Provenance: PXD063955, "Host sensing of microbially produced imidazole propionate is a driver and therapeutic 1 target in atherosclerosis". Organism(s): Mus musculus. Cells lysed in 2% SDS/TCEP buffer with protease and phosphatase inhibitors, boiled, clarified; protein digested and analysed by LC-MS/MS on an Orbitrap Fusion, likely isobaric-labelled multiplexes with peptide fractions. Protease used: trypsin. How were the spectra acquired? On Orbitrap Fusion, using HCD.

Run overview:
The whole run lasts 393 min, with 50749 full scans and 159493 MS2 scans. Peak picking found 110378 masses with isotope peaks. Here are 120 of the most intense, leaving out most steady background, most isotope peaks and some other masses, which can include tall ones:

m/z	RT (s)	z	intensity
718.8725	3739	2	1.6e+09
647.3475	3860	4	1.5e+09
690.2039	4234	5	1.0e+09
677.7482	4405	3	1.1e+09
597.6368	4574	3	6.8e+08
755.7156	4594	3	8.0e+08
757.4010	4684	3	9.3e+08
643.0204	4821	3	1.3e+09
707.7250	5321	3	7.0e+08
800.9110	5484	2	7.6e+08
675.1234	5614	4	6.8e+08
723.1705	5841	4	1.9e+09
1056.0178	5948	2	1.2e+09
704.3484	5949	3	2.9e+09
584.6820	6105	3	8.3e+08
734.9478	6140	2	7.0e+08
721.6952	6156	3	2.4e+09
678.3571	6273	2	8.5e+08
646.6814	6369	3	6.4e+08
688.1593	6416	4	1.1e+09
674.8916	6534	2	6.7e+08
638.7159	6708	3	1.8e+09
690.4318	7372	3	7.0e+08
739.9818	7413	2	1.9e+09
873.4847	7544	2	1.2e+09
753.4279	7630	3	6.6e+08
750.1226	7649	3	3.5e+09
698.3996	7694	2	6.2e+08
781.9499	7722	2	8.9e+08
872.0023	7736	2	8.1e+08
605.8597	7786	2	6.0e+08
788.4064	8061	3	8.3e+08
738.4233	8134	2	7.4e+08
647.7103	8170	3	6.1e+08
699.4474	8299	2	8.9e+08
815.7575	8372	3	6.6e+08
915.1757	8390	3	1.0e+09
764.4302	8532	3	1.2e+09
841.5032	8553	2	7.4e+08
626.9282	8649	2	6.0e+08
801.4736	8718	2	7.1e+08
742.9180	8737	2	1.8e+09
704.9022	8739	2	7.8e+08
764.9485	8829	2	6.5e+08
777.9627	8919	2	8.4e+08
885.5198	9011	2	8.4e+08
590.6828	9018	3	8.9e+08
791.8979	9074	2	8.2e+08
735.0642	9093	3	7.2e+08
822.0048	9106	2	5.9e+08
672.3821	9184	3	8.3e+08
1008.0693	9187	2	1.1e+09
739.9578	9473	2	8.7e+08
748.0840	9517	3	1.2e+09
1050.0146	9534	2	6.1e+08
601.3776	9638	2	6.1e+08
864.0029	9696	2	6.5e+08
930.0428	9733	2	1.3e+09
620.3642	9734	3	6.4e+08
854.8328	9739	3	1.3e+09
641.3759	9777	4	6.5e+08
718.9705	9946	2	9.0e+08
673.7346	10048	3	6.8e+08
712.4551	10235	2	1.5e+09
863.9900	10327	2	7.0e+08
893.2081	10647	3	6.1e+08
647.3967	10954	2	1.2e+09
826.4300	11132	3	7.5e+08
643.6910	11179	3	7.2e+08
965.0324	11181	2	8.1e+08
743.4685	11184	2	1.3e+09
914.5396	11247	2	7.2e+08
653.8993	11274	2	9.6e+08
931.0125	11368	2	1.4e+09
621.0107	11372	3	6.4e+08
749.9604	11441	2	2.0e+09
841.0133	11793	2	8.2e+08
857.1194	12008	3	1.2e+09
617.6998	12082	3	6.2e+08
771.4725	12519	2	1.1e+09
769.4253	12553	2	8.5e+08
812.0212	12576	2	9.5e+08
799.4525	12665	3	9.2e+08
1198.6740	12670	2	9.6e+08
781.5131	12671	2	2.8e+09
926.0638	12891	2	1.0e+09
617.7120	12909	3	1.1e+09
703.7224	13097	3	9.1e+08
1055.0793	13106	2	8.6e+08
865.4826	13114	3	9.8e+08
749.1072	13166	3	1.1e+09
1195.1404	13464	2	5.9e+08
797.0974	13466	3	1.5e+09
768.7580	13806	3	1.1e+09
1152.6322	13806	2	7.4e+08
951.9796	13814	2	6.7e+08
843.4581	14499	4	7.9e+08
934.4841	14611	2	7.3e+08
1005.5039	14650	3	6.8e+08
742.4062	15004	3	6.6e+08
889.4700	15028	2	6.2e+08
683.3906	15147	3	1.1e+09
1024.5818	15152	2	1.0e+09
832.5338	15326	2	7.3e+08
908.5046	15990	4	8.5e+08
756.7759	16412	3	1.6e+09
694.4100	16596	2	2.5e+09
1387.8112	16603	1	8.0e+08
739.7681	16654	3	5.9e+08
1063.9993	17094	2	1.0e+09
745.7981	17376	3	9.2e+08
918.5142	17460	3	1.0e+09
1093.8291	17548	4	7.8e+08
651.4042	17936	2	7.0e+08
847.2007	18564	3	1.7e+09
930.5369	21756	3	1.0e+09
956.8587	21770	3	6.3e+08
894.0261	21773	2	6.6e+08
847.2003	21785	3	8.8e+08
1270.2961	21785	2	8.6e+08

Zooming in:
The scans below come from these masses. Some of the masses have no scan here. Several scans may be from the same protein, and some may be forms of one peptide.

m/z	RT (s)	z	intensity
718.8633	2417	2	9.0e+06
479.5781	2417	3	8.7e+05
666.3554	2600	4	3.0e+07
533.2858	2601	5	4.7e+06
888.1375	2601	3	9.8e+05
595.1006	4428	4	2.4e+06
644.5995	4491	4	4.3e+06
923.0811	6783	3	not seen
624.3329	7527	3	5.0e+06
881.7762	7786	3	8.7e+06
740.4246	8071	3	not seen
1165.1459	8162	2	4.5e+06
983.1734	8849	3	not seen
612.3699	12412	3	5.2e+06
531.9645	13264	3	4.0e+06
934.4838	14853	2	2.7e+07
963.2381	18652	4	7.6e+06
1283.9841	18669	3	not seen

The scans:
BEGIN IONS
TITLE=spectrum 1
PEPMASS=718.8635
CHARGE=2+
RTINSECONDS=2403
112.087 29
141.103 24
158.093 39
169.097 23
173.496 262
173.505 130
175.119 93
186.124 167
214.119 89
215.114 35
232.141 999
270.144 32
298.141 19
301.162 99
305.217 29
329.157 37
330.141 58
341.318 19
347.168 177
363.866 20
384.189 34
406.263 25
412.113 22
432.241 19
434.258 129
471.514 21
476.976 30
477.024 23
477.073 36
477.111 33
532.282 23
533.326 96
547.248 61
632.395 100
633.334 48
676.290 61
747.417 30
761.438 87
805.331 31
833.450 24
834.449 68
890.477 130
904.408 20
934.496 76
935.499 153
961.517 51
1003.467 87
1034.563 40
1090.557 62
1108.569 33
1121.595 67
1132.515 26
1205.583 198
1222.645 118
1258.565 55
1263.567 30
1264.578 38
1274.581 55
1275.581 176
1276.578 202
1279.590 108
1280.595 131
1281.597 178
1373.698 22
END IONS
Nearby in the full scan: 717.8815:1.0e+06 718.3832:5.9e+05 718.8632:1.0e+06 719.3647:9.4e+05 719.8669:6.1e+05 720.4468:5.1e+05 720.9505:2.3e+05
Peak identities: 175.119 = y1 +R, 232.141 = y2 +G, 347.168 = y3 +N(deam), 547.248 = y5 +AE, 676.290 = y6 +E, 805.331 = y7 +E, 904.408 = y8 +V, 1003.467 = y9 +V, 434.258 = b1 +(tmtpro)-E, 533.326 = b2 +V, 632.395 = b3 +V, 761.438 = b4 +E, 890.477 = b5 +E, 961.517 = b6 +A, 1090.557 = b7 +E, 1205.583 = b8 +N(deam), 158.093 = y1-17, 215.114 = y2-17, 329.157 = y3-18, 330.141 = y3-17, 406.263 = a1, 112.087 = imm R-17, 305.217 = tag ion
Ranking:
1. (tmtpro)-EVVEEAEN(deam)GR (secure, 99%)
Protein: Prothymosin alpha (Ptma, P26350)

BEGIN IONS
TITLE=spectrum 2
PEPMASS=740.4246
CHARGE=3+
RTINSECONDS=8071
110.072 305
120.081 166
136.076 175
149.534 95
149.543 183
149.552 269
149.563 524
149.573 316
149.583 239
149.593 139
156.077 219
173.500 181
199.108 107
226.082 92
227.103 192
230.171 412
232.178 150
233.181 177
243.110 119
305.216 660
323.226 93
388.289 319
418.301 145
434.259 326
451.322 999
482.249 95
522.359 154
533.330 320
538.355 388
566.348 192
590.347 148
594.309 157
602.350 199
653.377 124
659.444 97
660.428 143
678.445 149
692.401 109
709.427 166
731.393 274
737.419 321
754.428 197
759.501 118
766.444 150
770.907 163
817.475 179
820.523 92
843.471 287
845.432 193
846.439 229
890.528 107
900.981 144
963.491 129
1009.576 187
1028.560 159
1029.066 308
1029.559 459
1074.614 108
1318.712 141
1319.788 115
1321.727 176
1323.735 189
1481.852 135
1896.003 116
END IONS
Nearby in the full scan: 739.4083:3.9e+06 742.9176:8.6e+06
Peak identities: 451.322 = y1 +K(tmtpro), 678.445 = y3 +NL, 890.528 = y5 +PD, 1074.614 = y7 +PS, 1481.852 = y11, 843.471 = y13(2+) +GF, 900.981 = y14(2+) +D, 418.301 = b1 +(tmtpro)-L, 533.330 = b2 +D, 590.347 = b3 +G, 737.419 = b4 +F, 770.907 = b12(2+), 709.427 = a4, 120.081 = imm F, 305.216 = tag ion
Ranking:
1. (tmtpro)-LDGFPPGRPSPDNLK(tmtpro) with an M+1 precursor (secure, 99%)
Protein: Extracellular matrix protein 1 (Ecm1, Q61508)

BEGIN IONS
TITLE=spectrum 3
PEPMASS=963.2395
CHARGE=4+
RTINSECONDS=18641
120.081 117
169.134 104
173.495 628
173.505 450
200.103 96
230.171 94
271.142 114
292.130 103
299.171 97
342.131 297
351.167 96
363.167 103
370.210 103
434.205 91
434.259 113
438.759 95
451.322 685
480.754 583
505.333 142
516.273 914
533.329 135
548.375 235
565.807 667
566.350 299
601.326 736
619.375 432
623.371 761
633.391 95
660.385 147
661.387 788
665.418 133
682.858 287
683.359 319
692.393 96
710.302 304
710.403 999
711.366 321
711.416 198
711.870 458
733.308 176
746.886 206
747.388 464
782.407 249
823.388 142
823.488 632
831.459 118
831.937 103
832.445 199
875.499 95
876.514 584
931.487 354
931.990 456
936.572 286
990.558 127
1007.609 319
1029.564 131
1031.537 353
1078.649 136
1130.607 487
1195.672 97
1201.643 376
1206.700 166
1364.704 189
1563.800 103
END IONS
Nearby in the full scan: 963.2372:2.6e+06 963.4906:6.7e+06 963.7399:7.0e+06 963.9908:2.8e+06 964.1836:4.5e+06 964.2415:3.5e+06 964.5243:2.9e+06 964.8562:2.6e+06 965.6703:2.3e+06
Peak identities: 451.322 = y1 +K(tmtpro), 566.350 = y2 +D, 665.418 = y3 +V, 876.514 = y5 +PN, 438.759 = y5(2+), 990.558 = y6 +N, 434.259 = b1 +(tmtpro)-E, 533.329 = b2 +V, 661.387 = b3 +Q, 1029.564 = b7, 1563.800 = b12-17, 505.333 = a2, 633.391 = a3, 120.081 = imm F
Ranking:
1. (tmtpro)-EVQPPSSPEDIPVYEEDWPTFLNPNVDK(tmtpro) (probable, 90%)
Protein: Extracellular matrix protein 1 (Ecm1, Q61508)

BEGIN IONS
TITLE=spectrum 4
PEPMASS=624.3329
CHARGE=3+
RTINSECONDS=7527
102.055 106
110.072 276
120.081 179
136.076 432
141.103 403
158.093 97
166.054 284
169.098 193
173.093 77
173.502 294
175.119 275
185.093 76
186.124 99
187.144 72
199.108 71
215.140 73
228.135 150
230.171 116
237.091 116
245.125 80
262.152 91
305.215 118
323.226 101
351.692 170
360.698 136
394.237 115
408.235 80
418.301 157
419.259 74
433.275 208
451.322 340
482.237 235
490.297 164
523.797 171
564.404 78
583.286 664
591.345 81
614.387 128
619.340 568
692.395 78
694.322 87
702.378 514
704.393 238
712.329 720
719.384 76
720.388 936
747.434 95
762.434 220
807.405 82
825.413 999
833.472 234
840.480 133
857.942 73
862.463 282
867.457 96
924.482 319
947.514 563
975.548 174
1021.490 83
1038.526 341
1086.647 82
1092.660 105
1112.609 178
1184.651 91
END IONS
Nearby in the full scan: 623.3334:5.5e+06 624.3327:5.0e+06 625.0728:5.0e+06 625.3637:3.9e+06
Peak identities: 175.119 = y1 +R, 262.152 = y2 +S, 482.237 = y4 +GY, 583.286 = y5 +T, 712.329 = y6 +E, 825.413 = y7 +L, 924.482 = y8 +V, 1038.526 = y9 +N, 433.275 = b1 +(tmtpro)-Q, 490.297 = b2 +G, 619.340 = b3 +E, 720.388 = b4 +T, 833.472 = b5 +L, 947.514 = b6 +N, 158.093 = y1-17, 245.125 = y2-17, 694.322 = y6-18, 807.405 = y7-18, 1021.490 = y9-17, 702.378 = b4-18, 591.345 = a3, 692.395 = a4, 187.144 = internal TL-28, 215.140 = internal TL, 228.135 = internal LN, 102.055 = imm E, 136.076 = imm Y, 305.215 = tag ion
Ranking:
1. (tmtpro)-QGETLNVLETGYSR (secure, 99%)
Protein: Extracellular matrix protein 1 (Ecm1, Q61508)

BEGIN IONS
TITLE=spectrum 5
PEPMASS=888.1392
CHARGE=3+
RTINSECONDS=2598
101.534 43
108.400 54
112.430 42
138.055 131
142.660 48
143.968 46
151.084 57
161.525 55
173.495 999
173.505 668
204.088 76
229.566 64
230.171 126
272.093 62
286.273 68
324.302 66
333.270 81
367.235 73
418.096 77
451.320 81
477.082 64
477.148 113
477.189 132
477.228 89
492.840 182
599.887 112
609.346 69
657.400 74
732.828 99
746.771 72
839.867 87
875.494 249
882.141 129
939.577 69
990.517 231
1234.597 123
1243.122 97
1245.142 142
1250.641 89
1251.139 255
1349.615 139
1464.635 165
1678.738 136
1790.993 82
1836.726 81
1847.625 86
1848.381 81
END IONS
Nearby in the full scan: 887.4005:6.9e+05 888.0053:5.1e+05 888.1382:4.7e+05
Peak identities: 451.320 = y1 +K(tmtpro), 492.840 = y3(2+) +TK(tmtpro), 599.887 = y5(2+) +VD, 657.400 = y6(2+) +D, 875.494 = b5, 990.517 = b6 +D, 1234.597 = b8 +ED, 1349.615 = b9 +D, 1464.635 = b10 +D, 732.828 = b10(2+), 1678.738 = b12 +VD, 839.867 = b12(2+), 882.141 = precursor-18(3+)
Ranking:
1. (tmtpro)-RVAEDDEDDDVDTK(tmtpro)K(tmtpro) (secure, 99%)
Protein: Prothymosin alpha (Ptma, P26350)

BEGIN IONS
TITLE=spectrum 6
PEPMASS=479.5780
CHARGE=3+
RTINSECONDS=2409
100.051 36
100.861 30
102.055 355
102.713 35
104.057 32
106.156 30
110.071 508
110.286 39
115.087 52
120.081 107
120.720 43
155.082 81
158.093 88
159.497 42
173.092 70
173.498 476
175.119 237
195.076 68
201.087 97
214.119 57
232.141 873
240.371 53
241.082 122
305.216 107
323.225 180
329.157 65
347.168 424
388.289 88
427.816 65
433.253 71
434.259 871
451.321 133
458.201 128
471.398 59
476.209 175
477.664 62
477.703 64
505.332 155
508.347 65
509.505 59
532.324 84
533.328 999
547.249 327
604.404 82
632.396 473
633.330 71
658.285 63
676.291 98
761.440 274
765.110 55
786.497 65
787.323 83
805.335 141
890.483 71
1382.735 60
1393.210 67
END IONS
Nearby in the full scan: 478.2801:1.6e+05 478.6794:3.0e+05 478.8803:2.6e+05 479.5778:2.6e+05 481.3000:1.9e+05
Same neutral mass as scan 1, at another charge and at about the same time. Recurring here: that scan's b4, b5, y1, y2, y3, y5, y6 and y7.
Peak identities: 175.119 = y1 +R, 232.141 = y2 +G, 347.168 = y3 +N(deam), 476.209 = y4 +E, 547.249 = y5 +A, 676.291 = y6 +E, 805.335 = y7 +E, 434.259 = b1 +(tmtpro)-E, 533.328 = b2 +V, 632.396 = b3 +V, 761.440 = b4 +E, 890.483 = b5 +E, 158.093 = y1-17, 329.157 = y3-18, 458.201 = y4-18, 658.285 = y6-18, 787.323 = y7-18, 505.332 = a2, 604.404 = a3, 173.092 = internal EA-28, 201.087 = internal EA, 102.055 = imm E, 305.216 = tag ion
Ranking:
1. (tmtpro)-EVVEEAEN(deam)GR (secure, 99%)
Protein: Prothymosin alpha (Ptma, P26350)

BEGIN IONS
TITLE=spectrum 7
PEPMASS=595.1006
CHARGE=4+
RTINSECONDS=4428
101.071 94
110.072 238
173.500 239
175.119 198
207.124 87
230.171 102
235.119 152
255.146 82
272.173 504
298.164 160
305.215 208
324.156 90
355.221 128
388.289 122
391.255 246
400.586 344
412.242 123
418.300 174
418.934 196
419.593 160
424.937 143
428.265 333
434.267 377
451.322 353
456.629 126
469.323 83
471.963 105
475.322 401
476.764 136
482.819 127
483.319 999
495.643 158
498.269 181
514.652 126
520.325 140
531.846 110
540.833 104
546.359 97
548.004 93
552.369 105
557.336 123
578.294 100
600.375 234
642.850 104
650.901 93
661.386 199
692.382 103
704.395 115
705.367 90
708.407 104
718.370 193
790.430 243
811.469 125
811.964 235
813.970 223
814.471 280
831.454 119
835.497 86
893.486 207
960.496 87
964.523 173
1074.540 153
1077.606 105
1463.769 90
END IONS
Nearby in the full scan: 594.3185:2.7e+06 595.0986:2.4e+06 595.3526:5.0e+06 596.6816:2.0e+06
Peak identities: 175.119 = y1 +R, 272.173 = y2 +P, 498.269 = y4 +PE, 298.164 = y5(2+) +P, 708.407 = y6 +L, 893.486 = y8 +GQ, 964.523 = y9 +A, 1077.606 = y10 +L, 483.319 = b3(2+) +(tmtpro)-EVK(tmtpro), 531.846 = b4(2+) +P, 600.375 = b5(2+) +H, 400.586 = b5(3+), 650.901 = b6(2+) +T, 434.267 = b6(3+), 471.963 = b7(3+) +L, 495.643 = b8(3+) +A, 514.652 = b9(3+) +G, 835.497 = b10(2+) +Q, 557.336 = b10(3+), 255.146 = y2-17, 578.294 = y5-17, 207.124 = internal PH-28, 235.119 = internal PH, 324.156 = internal PPE, 101.071 = imm Q, 110.072 = imm H, 305.215 = tag ion
Ranking:
1. (tmtpro)-EVK(tmtpro)PHTLAGQLPPEPR (secure, 99%)
Protein: Extracellular matrix protein 1 (Ecm1, Q61508)

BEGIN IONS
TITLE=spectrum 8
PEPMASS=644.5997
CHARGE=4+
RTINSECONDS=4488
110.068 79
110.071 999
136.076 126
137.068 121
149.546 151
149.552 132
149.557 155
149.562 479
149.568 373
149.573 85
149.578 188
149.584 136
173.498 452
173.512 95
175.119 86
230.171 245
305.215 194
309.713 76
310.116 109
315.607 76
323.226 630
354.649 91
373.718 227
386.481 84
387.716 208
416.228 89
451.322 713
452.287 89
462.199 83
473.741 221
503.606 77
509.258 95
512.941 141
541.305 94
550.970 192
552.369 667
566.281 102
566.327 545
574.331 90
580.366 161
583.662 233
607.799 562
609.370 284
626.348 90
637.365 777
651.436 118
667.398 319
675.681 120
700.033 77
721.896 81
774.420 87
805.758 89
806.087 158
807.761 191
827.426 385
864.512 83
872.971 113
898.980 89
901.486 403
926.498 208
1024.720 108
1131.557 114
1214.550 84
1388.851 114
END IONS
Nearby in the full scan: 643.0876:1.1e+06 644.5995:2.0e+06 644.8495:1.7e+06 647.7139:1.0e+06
Peak identities: -
Ranking: unknown

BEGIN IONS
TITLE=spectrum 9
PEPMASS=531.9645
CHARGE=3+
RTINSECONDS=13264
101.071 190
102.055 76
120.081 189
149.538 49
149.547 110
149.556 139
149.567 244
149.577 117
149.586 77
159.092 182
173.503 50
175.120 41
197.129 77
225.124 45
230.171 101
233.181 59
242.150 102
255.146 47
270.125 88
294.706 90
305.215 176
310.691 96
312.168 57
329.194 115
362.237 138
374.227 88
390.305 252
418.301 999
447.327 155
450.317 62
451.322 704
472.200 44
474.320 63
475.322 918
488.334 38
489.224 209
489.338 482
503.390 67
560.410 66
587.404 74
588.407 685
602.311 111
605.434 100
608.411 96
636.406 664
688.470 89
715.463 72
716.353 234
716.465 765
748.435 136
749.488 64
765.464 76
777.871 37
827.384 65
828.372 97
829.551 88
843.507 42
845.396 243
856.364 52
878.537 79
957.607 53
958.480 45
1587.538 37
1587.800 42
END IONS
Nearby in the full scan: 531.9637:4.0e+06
Peak identities: 175.120 = y1 +R, 329.194 = y3 +GP, 489.224 = y4 +C(cam), 602.311 = y5 +L, 716.353 = y6 +N, 845.396 = y7 +E, 958.480 = y8 +I, 418.301 = b1 +(tmtpro)-L, 489.338 = b2 +A, 636.406 = b3 +F, 749.488 = b4 +I, 878.537 = b5 +E, 255.146 = y2-17, 312.168 = y3-17, 472.200 = y4-17, 827.384 = y7-18, 828.372 = y7-17, 390.305 = a1, 608.411 = a3, 102.055 = imm E, 120.081 = imm F, 305.215 = tag ion
Ranking:
1. (tmtpro)-LAFIENLC(cam)GPR (secure, 99%)
Protein: Extracellular matrix protein 1 (Ecm1, Q61508)

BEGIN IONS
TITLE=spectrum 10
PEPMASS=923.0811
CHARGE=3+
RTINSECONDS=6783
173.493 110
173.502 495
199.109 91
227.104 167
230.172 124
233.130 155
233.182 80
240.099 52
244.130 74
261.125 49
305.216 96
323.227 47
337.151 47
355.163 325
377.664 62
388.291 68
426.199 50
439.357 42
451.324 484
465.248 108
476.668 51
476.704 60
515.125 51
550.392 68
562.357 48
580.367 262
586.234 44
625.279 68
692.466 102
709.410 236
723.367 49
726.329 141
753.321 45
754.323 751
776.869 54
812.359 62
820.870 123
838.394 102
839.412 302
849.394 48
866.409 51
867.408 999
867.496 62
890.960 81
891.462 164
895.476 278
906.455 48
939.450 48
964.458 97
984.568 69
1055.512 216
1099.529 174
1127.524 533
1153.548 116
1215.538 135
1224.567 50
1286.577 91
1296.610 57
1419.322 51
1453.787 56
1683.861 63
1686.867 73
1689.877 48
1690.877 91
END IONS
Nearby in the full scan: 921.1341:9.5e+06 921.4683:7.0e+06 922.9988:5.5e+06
Peak identities: 451.324 = y1 +K(tmtpro), 580.367 = y2 +E, 709.410 = y3 +E, 895.476 = y5 +GE, 1055.512 = y6 +C(cam), 1215.538 = y7 +C(cam), 1286.577 = y8 +A, 820.870 = y11(2+) +PEQ, 465.248 = b1 +(tmtpro)-C(cam), 625.279 = b2 +C(cam), 754.323 = b3 +E, 867.408 = b4 +L, 964.458 = b5 +P, 1127.524 = b6 +Y, 562.357 = y2-18, 812.359 = y11-17(2+), 849.394 = b4-18, 726.329 = a3, 839.412 = a4, 1099.529 = a6, 199.109 = internal PE-28, 227.104 = internal PE, 233.130 = internal PY-28, 261.125 = internal PY, 337.151 = internal PEQ-18, 355.163 = internal PEQ, 426.199 = internal PEQA, 586.234 = internal PEQAC(cam), 305.216 = tag ion
Ranking:
1. (tmtpro)-C(cam)C(cam)ELPYPEQAC(cam)C(cam)GEEEK(tmtpro) (secure, 99%)
Protein: Extracellular matrix protein 1 (Ecm1, Q61508)
Probably co-isolated: (tmtpro)-SMAEDTVDAAVK(tmtpro) (2+, m/z 923.00): 550.392 = y2, 692.466 = y4, 723.367 = b4, 838.394 = b5, 939.450 = b6, 1153.548 = b8

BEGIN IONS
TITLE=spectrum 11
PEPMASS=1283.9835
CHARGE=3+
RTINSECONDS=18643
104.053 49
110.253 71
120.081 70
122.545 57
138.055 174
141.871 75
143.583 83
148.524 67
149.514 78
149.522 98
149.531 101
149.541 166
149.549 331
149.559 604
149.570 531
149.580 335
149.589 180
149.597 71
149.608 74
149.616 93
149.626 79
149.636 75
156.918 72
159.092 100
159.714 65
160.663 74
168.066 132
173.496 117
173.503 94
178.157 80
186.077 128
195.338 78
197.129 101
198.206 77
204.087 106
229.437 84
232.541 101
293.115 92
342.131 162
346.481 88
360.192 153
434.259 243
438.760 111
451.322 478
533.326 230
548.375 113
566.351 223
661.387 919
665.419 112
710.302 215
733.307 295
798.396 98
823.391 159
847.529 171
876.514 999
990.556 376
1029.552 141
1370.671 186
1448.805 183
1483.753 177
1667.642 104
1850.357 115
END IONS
The same neutral mass as scan 3, at another charge and at about the same time. Recurring here: scan 3's b3, b7, y1, y2, y3, y5, y5(2+) and y6.
Peak identities: 451.322 = y1 +K(tmtpro), 566.351 = y2 +D, 665.419 = y3 +V, 876.514 = y5 +PN, 438.760 = y5(2+), 990.556 = y6 +N, 1448.805 = y10, 434.259 = b1 +(tmtpro)-E, 533.326 = b2 +V, 661.387 = b3 +Q, 1029.552 = b7, 1370.671 = b10 +PED, 1483.753 = b11 +I, 197.129 = internal PV, 293.115 = internal YE, 342.131 = internal PED, 360.192 = internal PVY, 733.307 = internal PVYEED, 120.081 = imm F, 159.092 = imm W
Ranking:
1. (tmtpro)-EVQPPSSPEDIPVYEEDWPTFLNPNVDK(tmtpro) (probable, 90%)
Protein: Extracellular matrix protein 1 (Ecm1, Q61508)

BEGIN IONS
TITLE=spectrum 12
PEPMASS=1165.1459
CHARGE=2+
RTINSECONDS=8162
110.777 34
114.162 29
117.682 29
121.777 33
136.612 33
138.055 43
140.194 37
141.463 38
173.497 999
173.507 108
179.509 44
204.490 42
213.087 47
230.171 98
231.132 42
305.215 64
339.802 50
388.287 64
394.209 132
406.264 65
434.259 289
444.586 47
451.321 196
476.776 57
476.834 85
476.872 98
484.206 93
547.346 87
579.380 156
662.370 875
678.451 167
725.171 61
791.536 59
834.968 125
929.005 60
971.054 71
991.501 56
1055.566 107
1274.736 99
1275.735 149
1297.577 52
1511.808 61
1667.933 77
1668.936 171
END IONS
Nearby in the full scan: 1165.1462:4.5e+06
Peak identities: 451.321 = y1 +K(tmtpro), 579.380 = y2 +Q, 678.451 = y3 +V, 791.536 = y4 +I, 1274.736 = y8, 1667.933 = y12, 434.259 = b1 +(tmtpro)-E, 547.346 = b2 +I, 662.370 = b3 +D, 1055.566 = b7, 406.264 = a1, 213.087 = internal DP, 394.209 = internal PPAQ, 484.206 = internal PQEE, 305.215 = tag ion, 1275.735 = y8 13C
Ranking:
1. (tmtpro)-EIDPPAQPQEEIVQK(tmtpro) (secure, 99%)
Protein: Extracellular matrix protein 1 (Ecm1, Q61508)

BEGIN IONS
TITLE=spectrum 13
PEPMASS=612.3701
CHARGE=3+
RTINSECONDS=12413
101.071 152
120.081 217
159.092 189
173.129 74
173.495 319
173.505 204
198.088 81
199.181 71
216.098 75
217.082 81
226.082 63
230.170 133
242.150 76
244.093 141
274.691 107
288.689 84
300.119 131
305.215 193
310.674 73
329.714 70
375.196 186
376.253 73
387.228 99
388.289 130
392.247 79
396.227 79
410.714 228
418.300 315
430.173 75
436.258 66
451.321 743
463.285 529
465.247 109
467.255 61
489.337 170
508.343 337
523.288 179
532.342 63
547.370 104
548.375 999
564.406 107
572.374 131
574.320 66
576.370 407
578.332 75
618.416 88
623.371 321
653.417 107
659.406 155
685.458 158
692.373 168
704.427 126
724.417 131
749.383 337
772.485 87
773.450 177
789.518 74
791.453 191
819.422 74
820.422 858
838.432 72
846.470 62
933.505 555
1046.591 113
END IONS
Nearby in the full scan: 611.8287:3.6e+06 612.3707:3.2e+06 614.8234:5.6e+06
Peak identities: 451.321 = y1 +K(tmtpro), 548.375 = y2 +P, 274.691 = y2(2+), 789.518 = y4 +LQ, 508.343 = y6(2+) +LI, 436.258 = b1 +(tmtpro)-M, 523.288 = b2 +S, 749.383 = b4 +PE, 820.422 = b5 +A, 933.505 = b6 +L, 1046.591 = b7 +I, 659.406 = y3-17, 772.485 = y4-17, 101.071 = imm Q, 305.215 = tag ion
Ranking:
1. (tmtpro)-MSPEALILQPK(tmtpro) (secure, 99%)
Protein: TBC1 domain family member 22A (Tbc1d22a, Q8R5A6)
Probably co-isolated: (tmtpro)-SALQSINEWASQTTDGK(tmtpro) (4+, m/z 611.83): 463.285 = b2, 576.370 = b3, 623.371 = y3, 704.427 = b4, 724.417 = y4

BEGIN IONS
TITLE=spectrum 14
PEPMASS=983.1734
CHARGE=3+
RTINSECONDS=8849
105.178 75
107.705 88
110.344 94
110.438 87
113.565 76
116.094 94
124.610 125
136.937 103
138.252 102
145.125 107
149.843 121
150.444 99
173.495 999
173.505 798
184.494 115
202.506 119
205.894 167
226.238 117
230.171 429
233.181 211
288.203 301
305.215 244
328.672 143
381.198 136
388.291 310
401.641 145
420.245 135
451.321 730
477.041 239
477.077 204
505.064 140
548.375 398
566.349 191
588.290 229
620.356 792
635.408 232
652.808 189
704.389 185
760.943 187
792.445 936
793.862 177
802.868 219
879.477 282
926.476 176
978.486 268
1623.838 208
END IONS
Peak identities: 451.321 = y1 +K(tmtpro), 566.349 = y2 +D, 792.445 = y4 +PE, 879.477 = y5 +S, 620.356 = b5(2+), 760.943 = b8(2+) +PAL, 978.486 = b11(2+) +C(cam)C(cam)D, 305.215 = tag ion
Ranking:
1. (tmtpro)-NSWK(tmtpro)DPALC(cam)C(cam)DLSPEDK(tmtpro) (secure, 99%)
Protein: Extracellular matrix protein 1 (Ecm1, Q61508)

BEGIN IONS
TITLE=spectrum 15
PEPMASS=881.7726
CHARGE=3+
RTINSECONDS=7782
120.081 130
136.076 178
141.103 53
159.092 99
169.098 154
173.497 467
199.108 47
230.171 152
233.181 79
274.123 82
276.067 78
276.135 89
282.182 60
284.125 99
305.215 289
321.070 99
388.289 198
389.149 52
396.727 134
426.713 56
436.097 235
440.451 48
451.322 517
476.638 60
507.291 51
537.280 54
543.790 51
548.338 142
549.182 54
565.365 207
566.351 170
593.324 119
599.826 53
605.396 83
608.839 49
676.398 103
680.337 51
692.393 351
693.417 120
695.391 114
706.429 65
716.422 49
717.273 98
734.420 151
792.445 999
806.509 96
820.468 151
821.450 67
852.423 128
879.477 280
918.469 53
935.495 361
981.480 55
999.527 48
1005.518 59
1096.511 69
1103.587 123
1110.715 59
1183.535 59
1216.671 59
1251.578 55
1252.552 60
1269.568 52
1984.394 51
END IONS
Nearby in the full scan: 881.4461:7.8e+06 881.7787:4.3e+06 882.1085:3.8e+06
Compared with scan 14, the neutral mass is about 304.20 Da lighter. The peaks in common include scan 14's y1, y2, y4 and y5. Moved by the same mass, divided by the ion's charge: that scan's b8(2+) to 608.839.
Peak identities: 451.322 = y1 +K(tmtpro), 566.351 = y2 +D, 695.391 = y3 +E, 792.445 = y4 +P, 396.727 = y4(2+), 879.477 = y5 +S, 820.468 = b4, 935.495 = b5 +D, 1103.587 = b7 +PA, 1216.671 = b8 +L, 608.839 = b8(2+), 548.338 = y2-18, 918.469 = b5-17, 680.337 = b9-17(2+), 141.103 = internal PA-28, 169.098 = internal PA, 274.123 = internal LC(cam), 276.067 = internal C(cam)D, 282.182 = internal PAL, 284.125 = internal DPA, 321.070 = internal C(cam)C(cam), 389.149 = internal C(cam)DL, 436.097 = internal C(cam)C(cam)D, 549.182 = internal LC(cam)C(cam)D, 706.429 = internal SWK(tmtpro), 717.273 = internal PALC(cam)C(cam)D, 734.420 = internal WK(tmtpro)D, 821.450 = internal SWK(tmtpro)D, 159.092 = imm W, 305.215 = tag ion
Ranking:
1. NSWK(tmtpro)DPALC(cam)C(cam)DLSPEDK(tmtpro) (secure, 99%)
Protein: Extracellular matrix protein 1 (Ecm1, Q61508)

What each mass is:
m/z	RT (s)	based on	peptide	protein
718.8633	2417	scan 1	(tmtpro)-EVVEEAEN(deam)GR	Ptma
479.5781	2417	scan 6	(tmtpro)-EVVEEAEN(deam)GR	Ptma
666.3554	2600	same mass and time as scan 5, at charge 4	(tmtpro)-RVAEDDEDDDVDTK(tmtpro)K(tmtpro)	Ptma
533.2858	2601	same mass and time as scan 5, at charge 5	(tmtpro)-RVAEDDEDDDVDTK(tmtpro)K(tmtpro)	Ptma
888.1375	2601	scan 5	(tmtpro)-RVAEDDEDDDVDTK(tmtpro)K(tmtpro)	Ptma
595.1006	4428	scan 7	(tmtpro)-EVK(tmtpro)PHTLAGQLPPEPR	Ecm1
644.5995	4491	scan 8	no label	-
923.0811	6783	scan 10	(tmtpro)-C(cam)C(cam)ELPYPEQAC(cam)C(cam)GEEEK(tmtpro)	Ecm1
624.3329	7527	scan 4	(tmtpro)-QGETLNVLETGYSR	Ecm1
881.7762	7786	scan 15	NSWK(tmtpro)DPALC(cam)C(cam)DLSPEDK(tmtpro)	Ecm1
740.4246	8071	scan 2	(tmtpro)-LDGFPPGRPSPDNLK(tmtpro) with an M+1 precursor	Ecm1
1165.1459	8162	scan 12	(tmtpro)-EIDPPAQPQEEIVQK(tmtpro)	Ecm1
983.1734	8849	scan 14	(tmtpro)-NSWK(tmtpro)DPALC(cam)C(cam)DLSPEDK(tmtpro)	Ecm1
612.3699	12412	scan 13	(tmtpro)-MSPEALILQPK(tmtpro)	Tbc1d22a
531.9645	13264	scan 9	(tmtpro)-LAFIENLC(cam)GPR	Ecm1
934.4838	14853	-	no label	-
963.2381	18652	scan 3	(tmtpro)-EVQPPSSPEDIPVYEEDWPTFLNPNVDK(tmtpro)	Ecm1
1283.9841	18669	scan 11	(tmtpro)-EVQPPSSPEDIPVYEEDWPTFLNPNVDK(tmtpro)	Ecm1

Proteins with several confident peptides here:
- Scans 1, 5 and 6: 2 peptides of Prothymosin alpha (Ptma, P26350). These scans cover residues 22-31 and 90-104 of its 111 residues.
- Scans 2, 3, 4, 7, 9, 10, 11, 12, 14 and 15: 8 peptides of Extracellular matrix protein 1 (Ecm1, Q61508). These scans cover residues 79-106, 133-163, 183-197, 225-238, 468-495 and 497-513 of its 559 residues.